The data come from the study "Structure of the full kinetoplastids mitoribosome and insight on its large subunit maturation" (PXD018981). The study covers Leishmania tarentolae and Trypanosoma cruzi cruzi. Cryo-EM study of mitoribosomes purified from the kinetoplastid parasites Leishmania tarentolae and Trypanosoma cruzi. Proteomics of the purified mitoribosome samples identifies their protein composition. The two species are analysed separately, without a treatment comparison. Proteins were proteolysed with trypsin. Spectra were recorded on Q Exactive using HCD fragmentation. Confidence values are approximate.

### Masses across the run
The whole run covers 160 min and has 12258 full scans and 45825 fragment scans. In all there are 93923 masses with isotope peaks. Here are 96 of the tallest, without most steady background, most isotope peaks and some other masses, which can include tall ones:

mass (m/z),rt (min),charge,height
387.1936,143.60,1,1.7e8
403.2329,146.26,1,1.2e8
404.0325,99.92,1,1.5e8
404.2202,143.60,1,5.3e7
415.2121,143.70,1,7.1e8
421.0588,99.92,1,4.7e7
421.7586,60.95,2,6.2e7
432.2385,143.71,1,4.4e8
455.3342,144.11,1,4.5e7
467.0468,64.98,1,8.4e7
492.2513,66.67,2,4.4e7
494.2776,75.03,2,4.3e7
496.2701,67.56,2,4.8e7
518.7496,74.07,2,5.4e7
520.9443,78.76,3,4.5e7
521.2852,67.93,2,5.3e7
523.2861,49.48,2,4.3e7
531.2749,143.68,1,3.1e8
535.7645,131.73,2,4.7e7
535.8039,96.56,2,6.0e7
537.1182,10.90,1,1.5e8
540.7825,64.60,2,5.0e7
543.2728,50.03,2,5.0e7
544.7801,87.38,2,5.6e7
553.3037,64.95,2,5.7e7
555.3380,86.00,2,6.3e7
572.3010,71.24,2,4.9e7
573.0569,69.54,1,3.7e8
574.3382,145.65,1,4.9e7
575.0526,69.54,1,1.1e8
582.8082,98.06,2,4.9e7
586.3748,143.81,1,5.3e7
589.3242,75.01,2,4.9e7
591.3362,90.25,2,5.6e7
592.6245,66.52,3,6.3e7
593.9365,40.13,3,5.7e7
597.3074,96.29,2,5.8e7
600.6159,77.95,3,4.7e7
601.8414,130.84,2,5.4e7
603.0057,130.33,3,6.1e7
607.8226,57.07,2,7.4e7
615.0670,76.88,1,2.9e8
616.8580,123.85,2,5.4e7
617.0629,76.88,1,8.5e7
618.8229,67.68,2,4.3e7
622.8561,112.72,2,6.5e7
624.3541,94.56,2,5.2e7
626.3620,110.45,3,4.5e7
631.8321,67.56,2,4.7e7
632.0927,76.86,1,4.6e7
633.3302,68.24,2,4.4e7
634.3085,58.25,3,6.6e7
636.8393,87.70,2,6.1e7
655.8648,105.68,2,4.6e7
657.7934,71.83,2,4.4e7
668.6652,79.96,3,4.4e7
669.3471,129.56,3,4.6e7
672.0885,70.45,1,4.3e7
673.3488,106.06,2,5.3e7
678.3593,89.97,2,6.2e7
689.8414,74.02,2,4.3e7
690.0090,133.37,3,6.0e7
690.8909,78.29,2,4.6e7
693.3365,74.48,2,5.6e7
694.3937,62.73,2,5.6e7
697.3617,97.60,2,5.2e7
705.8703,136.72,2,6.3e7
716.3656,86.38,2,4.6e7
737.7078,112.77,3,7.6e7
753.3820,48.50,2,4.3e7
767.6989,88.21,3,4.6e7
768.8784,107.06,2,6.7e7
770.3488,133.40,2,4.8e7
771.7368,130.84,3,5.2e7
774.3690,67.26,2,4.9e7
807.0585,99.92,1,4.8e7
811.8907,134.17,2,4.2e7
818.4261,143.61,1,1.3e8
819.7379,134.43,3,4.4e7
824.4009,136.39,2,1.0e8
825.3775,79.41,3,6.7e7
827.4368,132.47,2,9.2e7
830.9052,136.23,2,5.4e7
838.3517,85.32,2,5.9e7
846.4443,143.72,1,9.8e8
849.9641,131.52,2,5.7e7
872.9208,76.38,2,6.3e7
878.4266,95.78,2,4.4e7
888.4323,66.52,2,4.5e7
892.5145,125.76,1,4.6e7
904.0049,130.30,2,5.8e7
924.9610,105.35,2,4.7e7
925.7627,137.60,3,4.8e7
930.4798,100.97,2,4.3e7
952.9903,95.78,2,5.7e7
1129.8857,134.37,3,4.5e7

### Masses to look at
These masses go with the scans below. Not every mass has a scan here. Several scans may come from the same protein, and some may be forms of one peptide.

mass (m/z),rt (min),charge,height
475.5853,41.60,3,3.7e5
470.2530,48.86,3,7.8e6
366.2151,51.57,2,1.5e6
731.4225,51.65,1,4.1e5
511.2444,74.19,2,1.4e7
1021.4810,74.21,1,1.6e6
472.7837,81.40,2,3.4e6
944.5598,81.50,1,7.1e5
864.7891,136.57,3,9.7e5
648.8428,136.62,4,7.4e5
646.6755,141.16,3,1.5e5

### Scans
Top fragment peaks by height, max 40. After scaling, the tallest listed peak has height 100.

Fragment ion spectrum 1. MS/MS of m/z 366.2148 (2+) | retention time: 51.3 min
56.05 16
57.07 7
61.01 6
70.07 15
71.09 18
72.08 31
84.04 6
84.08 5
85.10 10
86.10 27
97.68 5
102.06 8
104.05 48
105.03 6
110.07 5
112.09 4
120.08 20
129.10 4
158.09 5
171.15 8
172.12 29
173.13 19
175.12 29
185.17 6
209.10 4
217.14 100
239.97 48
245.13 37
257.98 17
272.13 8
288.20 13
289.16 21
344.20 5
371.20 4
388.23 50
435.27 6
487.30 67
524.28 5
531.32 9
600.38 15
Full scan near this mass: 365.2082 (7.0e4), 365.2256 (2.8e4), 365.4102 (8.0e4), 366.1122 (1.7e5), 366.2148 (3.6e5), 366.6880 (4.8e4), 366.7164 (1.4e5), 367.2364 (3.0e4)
Peptide call: MLVVGGR, confident, 99%
Source protein: tRNA/rRNA methyltransferase SpoU type domain-containing protein (LtaPh_3529100, A0A640KZ34)
Annotation:
72.08,immonium V
86.10,immonium L/I
104.05,immonium M
112.09,immonium R-NH3
158.09,y1-NH3
175.12,y1
217.14,a2
245.13,b2
272.13,y3-NH3
289.16,y3
344.20,b3
371.20,y4-NH3
388.23,y4
487.30,y5
600.38,y6

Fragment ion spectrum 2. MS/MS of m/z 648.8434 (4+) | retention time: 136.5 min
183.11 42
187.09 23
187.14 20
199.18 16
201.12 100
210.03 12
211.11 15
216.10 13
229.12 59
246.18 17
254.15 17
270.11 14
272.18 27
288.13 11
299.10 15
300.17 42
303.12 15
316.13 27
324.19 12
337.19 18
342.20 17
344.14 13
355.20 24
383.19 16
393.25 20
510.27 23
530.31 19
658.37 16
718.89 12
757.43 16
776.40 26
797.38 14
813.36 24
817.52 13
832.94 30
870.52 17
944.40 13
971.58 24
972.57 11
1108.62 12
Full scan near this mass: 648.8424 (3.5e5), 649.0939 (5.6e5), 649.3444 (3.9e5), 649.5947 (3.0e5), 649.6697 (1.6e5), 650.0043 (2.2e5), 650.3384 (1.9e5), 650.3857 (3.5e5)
Peptide call: EVLWEGTIIDDVNHTLVQHFVK, confident, 99%
Source protein: tRNA/rRNA methyltransferase SpoU type domain-containing protein (LtaPh_3529100, A0A640KZ34)
Annotation:
201.12,a2
211.11,b2-H2O
229.12,b2
246.18,y2
272.18,internal-LW-CO
288.13,internal-WE-CO
300.17,internal-LW
316.13,internal-WE
324.19,b3-H2O
342.20,b3
344.14,internal-IDD
393.25,y3
510.27,b4-H2O
530.31,y4
658.37,y5
718.89,y12²⁺
757.43,y6
776.40,y13²⁺
797.38,b7-H2O
832.94,y14²⁺
870.52,y7
971.58,y8
1108.62,y9

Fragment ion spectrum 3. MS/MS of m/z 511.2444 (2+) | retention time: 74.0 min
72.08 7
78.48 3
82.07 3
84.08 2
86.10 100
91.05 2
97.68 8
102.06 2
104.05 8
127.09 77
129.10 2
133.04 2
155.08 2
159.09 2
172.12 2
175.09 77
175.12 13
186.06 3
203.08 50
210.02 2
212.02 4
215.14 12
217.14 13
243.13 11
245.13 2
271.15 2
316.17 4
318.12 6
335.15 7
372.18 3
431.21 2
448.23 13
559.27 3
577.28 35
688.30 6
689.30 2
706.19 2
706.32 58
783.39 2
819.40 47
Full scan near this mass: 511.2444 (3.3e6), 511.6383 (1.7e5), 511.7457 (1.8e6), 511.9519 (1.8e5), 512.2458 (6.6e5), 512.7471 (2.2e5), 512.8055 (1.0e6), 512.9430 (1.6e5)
Peptide call: AMIEELC(cam)R, confident, 99%
Source protein: tRNA/rRNA methyltransferase SpoU type domain-containing protein (LtaPh_3529100, A0A640KZ34)
Annotation:
86.10,immonium L/I
102.06,immonium E
104.05,immonium M
133.04,immonium C(cam)
175.09,a2
175.12,y1
203.08,b2
215.14,internal-IE-CO
217.14,internal-MI-CO
243.13,internal-IE
245.13,internal-MI
316.17,b3
318.12,y2-NH3
335.15,y2
372.18,internal-IEE
431.21,y3-NH3
448.23,y3
559.27,y4-H2O
577.28,y4
688.30,y5-H2O
706.32,y5
819.40,y6

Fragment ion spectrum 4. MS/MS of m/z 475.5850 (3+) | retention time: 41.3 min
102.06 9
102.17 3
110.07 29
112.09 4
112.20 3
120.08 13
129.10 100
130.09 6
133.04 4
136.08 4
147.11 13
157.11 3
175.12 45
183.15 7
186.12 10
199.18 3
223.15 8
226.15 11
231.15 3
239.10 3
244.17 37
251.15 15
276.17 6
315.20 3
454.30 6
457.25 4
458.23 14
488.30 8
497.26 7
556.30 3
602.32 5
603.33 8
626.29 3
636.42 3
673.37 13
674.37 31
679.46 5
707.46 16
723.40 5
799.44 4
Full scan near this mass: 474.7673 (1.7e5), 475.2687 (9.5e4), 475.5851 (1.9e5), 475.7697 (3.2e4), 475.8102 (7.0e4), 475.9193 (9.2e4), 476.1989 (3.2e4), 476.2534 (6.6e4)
Peptide call: HLM(ox)VEC(cam)GKPIPK, confident, 99%
Source protein: tRNA/rRNA methyltransferase SpoU type domain-containing protein (LtaPh_3529100, A0A640KZ34)
Annotation:
102.06,immonium E
110.07,immonium H
129.10,y1-H2O
130.09,y1-NH3
133.04,immonium C(cam)
147.11,y1
223.15,a2
226.15,y2-H2O
244.17,y2
251.15,b2
454.30,y4
497.26,b4
626.29,b5
799.44,y7

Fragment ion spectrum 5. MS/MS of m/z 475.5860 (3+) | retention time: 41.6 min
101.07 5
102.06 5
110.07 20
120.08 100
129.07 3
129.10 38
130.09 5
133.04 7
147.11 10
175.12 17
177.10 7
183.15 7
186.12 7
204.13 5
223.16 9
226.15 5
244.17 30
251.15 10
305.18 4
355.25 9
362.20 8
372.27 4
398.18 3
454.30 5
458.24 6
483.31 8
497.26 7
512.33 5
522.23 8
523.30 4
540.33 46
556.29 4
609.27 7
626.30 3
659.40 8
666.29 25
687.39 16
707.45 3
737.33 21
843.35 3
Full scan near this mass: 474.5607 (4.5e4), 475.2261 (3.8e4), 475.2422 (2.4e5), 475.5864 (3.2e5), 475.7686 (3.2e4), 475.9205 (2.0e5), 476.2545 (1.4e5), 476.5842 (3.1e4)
Same precursor as scan 4 and at about the same time. Recurring here: scan 4's b2, b4, b5, y1, y2 and y4.
Peptide call: HLM(ox)VEC(cam)GKPIPK, confident, 99%
Source protein: tRNA/rRNA methyltransferase SpoU type domain-containing protein (LtaPh_3529100, A0A640KZ34)
Annotation:
102.06,immonium E
110.07,immonium H
129.10,y1-H2O
130.09,y1-NH3
133.04,immonium C(cam)
147.11,y1
223.16,a2
226.15,y2-H2O
244.17,y2
251.15,b2
398.18,b3
454.30,y4
497.26,b4
626.30,b5
843.35,b7
Likely co-fragmented peptide: RVVQGFAGSC(cam)GTGK (3+, m/z 475.24): y2 204.13, y3 305.18, b3 355.25, y4 362.20, b4 483.31, y5 522.23, b5 540.33, y6 609.27, y7 666.29, b6 687.39, y8 737.33

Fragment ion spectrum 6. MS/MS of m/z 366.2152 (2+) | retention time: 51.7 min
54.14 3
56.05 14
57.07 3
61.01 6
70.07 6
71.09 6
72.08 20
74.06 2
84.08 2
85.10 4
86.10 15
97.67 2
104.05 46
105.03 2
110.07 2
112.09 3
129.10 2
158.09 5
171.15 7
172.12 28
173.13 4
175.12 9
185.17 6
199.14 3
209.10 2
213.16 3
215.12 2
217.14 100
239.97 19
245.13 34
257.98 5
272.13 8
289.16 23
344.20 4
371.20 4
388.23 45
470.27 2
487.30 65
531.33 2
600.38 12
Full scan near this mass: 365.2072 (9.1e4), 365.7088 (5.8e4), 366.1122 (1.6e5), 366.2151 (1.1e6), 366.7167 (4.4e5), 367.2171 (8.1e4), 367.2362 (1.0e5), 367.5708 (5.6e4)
Same precursor as scan 1 and at about the same time. The peaks in common include scan 1's b2, b3, y1, y3, y4, y5 and y6.
Peptide call: MLVVGGR, confident, 99%
Source protein: tRNA/rRNA methyltransferase SpoU type domain-containing protein (LtaPh_3529100, A0A640KZ34)
Annotation:
72.08,immonium V
86.10,immonium L/I
104.05,immonium M
112.09,immonium R-NH3
158.09,y1-NH3
171.15,internal-VV-CO
175.12,y1
185.17,internal-LV-CO
199.14,internal-VV
213.16,internal-LV
215.12,y2-NH3
217.14,a2
245.13,b2
272.13,y3-NH3
289.16,y3
344.20,b3
371.20,y4-NH3
388.23,y4
470.27,y5-NH3
487.30,y5
600.38,y6

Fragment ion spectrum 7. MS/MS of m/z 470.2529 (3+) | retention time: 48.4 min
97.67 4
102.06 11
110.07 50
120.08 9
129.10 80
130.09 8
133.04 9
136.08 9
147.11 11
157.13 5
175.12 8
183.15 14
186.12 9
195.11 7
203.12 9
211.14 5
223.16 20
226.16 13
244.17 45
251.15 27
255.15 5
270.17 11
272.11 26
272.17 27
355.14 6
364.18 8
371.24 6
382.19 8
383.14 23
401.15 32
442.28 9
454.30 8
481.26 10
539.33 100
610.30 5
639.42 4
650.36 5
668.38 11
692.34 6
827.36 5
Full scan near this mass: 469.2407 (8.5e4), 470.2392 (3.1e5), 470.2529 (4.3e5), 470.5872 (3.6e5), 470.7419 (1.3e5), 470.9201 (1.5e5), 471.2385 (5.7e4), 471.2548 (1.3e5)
Compared with scan 4, this peptide measures about 16.00 Da lighter. The peaks in common include that scan's b2, y1, y2 and y4. Moved by the same mass: that scan's b4 to 481.26, b5 to 610.30.
Peptide call: HLMVEC(cam)GKPIPK, confident, 99%
Source protein: tRNA/rRNA methyltransferase SpoU type domain-containing protein (LtaPh_3529100, A0A640KZ34)
Annotation:
102.06,immonium E
110.07,immonium H
129.10,y1-H2O
130.09,y1-NH3
133.04,immonium C(cam)
147.11,y1
223.16,a2
226.16,y2-H2O
244.17,y2
251.15,b2
364.18,b3-H2O
382.19,b3
454.30,y4
481.26,b4
610.30,b5
639.42,y6
827.36,b7

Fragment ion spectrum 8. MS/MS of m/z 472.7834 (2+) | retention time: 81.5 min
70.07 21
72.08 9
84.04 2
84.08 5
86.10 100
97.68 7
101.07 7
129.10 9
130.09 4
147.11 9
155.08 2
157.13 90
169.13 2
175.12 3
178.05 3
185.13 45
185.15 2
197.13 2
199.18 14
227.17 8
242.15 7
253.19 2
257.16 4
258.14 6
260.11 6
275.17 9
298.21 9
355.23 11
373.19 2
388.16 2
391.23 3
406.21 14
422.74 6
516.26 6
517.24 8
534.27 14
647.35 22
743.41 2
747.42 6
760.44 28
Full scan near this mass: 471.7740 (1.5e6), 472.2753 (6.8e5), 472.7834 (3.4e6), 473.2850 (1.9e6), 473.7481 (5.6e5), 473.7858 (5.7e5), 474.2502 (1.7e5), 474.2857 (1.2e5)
Peptide call: ALLLQMQK, confident, 99%
Source protein: tRNA/rRNA methyltransferase SpoU type domain-containing protein (LtaPh_3529100, A0A640KZ34)
Annotation:
84.04,immonium Q-NH3
84.08,immonium K-NH3
86.10,immonium L/I
101.07,immonium Q
129.10,y1-H2O
130.09,y1-NH3
147.11,y1
157.13,a2
185.13,b2
199.18,internal-LL-CO
227.17,internal-LL
242.15,internal-LQ
257.16,y2-H2O
258.14,y2-NH3
260.11,internal-QM
275.17,y2
298.21,b3
355.23,internal-LLQ
373.19,internal-LQM
388.16,internal-QMQ
406.21,y3
516.26,y4-H2O
517.24,y4-NH3
534.27,y4
647.35,y5
743.41,y6-NH3
760.44,y6

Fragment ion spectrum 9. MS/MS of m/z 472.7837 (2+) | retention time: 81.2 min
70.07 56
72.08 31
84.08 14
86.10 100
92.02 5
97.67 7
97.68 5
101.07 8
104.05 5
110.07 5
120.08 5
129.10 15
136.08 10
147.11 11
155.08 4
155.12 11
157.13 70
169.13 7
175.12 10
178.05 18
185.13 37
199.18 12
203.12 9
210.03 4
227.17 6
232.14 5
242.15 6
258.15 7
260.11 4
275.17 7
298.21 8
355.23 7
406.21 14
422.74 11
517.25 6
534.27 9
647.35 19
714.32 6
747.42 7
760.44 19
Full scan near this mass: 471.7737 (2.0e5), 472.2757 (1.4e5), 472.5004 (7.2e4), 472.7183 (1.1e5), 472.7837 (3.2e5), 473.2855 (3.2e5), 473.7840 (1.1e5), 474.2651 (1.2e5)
Same precursor as scan 8 and at about the same time. Recurring here: that scan's b2, b3, y1, y2, y3, y4, y5 and y6.
Peptide call: ALLLQMQK, confident, 99%
Source protein: tRNA/rRNA methyltransferase SpoU type domain-containing protein (LtaPh_3529100, A0A640KZ34)
Annotation:
84.08,immonium K-NH3
86.10,immonium L/I
101.07,immonium Q
104.05,immonium M
129.10,y1-H2O
147.11,y1
157.13,a2
185.13,b2
199.18,internal-LL-CO
227.17,internal-LL
242.15,internal-LQ
258.15,y2-NH3
260.11,internal-QM
275.17,y2
298.21,b3
355.23,internal-LLQ
406.21,y3
517.25,y4-NH3
534.27,y4
647.35,y5
760.44,y6

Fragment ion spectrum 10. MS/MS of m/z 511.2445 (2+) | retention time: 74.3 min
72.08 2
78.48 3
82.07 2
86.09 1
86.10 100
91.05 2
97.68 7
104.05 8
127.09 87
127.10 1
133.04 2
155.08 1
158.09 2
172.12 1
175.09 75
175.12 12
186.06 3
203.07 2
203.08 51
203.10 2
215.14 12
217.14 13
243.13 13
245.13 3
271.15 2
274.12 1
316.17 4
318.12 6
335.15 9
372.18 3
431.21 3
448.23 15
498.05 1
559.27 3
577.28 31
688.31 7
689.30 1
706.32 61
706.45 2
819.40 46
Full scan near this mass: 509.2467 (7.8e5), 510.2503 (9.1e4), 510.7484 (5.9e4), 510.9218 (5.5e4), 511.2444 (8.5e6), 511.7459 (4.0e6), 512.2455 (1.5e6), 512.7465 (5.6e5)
The same precursor as scan 3 and at about the same time. Shared peaks include that scan's b2, b3, y1, y2, y3, y4, y5 and y6.
Peptide call: AMIEELC(cam)R, confident, 99%
Source protein: tRNA/rRNA methyltransferase SpoU type domain-containing protein (LtaPh_3529100, A0A640KZ34)
Annotation:
86.10,immonium L/I
104.05,immonium M
133.04,immonium C(cam)
158.09,y1-NH3
175.09,a2
175.12,y1
203.08,b2
215.14,internal-IE-CO
217.14,internal-MI-CO
243.13,internal-IE
245.13,internal-MI
274.12,internal-LC(cam)
316.17,b3
318.12,y2-NH3
335.15,y2
372.18,internal-IEE
431.21,y3-NH3
448.23,y3
559.27,y4-H2O
577.28,y4
688.31,y5-H2O
706.32,y5
819.40,y6

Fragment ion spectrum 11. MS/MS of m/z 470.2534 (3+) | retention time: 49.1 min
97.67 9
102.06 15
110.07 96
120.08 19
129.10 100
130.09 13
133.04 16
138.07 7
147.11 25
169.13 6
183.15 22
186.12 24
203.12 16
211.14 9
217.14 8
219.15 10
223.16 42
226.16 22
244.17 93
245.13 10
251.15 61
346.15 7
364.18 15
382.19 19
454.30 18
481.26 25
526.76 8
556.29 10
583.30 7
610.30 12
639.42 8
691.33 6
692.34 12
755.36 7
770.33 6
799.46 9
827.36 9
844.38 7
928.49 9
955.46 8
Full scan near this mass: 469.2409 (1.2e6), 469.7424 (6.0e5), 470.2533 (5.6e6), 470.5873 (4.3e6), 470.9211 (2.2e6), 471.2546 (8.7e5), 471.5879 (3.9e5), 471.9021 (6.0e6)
The same precursor as scan 7. The peaks in common include that scan's b3, b4, b5, b7, y1, y2, y4 and y6.
Peptide call: HLMVEC(cam)GKPIPK, confident, 99%
Source protein: tRNA/rRNA methyltransferase SpoU type domain-containing protein (LtaPh_3529100, A0A640KZ34)
Annotation:
102.06,immonium E
110.07,immonium H
129.10,y1-H2O
130.09,y1-NH3
133.04,immonium C(cam)
147.11,y1
183.15,internal-PI-CO
186.12,internal-GK
211.14,internal-PI
217.14,internal-LM-CO
223.16,a2
226.16,y2-H2O
244.17,y2
245.13,internal-LM
251.15,b2
346.15,internal-C(cam)GK
364.18,b3-H2O
382.19,b3
454.30,y4
481.26,b4
526.76,b9²⁺
583.30,b10²⁺
610.30,b5
639.42,y6
770.33,b6
799.46,y7
827.36,b7
928.49,y8
955.46,b8

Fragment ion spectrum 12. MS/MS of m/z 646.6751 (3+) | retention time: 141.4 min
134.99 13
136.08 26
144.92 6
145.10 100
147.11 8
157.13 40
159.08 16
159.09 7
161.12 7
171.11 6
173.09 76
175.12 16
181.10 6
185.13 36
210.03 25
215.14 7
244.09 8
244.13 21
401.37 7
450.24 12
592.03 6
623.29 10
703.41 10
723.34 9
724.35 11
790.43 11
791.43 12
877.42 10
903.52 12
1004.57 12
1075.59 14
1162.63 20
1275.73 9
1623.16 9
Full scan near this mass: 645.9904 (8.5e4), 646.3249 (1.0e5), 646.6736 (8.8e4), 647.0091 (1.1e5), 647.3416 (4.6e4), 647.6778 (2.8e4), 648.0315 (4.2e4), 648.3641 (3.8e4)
Peptide call: TAASASSSISATLSAEDLKK, confident, 99%
Source protein: tRNA/rRNA methyltransferase SpoU type domain-containing protein (LtaPh_3529100, A0A640KZ34)
Annotation:
145.10,a2
147.11,y1
159.08,internal-AS
173.09,b2
215.14,internal-TL
244.13,b3
703.41,y6
790.43,y7
903.52,y8
1004.57,y9
1075.59,y10
1162.63,y11
1275.73,y12

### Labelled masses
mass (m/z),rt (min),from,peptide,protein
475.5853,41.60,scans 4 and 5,HLM(ox)VEC(cam)GKPIPK,tRNA/rRNA methyltransferase SpoU type domain-containing protein (A0A640KZ34)
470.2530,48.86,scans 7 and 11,HLMVEC(cam)GKPIPK,tRNA/rRNA methyltransferase SpoU type domain-containing protein (A0A640KZ34)
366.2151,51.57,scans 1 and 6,MLVVGGR,tRNA/rRNA methyltransferase SpoU type domain-containing protein (A0A640KZ34)
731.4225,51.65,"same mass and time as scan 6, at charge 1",MLVVGGR,tRNA/rRNA methyltransferase SpoU type domain-containing protein (A0A640KZ34)
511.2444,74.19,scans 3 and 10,AMIEELC(cam)R,tRNA/rRNA methyltransferase SpoU type domain-containing protein (A0A640KZ34)
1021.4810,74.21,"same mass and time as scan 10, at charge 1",AMIEELC(cam)R,tRNA/rRNA methyltransferase SpoU type domain-containing protein (A0A640KZ34)
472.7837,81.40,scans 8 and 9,ALLLQMQK,tRNA/rRNA methyltransferase SpoU type domain-containing protein (A0A640KZ34)
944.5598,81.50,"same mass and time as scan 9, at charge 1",ALLLQMQK,tRNA/rRNA methyltransferase SpoU type domain-containing protein (A0A640KZ34)
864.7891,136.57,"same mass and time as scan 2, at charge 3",EVLWEGTIIDDVNHTLVQHFVK,tRNA/rRNA methyltransferase SpoU type domain-containing protein (A0A640KZ34)
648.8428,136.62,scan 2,EVLWEGTIIDDVNHTLVQHFVK,tRNA/rRNA methyltransferase SpoU type domain-containing protein (A0A640KZ34)
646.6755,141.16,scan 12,TAASASSSISATLSAEDLKK,tRNA/rRNA methyltransferase SpoU type domain-containing protein (A0A640KZ34)

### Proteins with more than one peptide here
- Scans 1, 2, 3, 4, 5, 6, 7, 8, 9, 10, 11 and 12: 6 peptides of tRNA/rRNA methyltransferase SpoU type domain-containing protein (LtaPh_3529100, A0A640KZ34). These scans cover residues 165-184, 189-218, 231-245 and 252-263 of its 695 residues.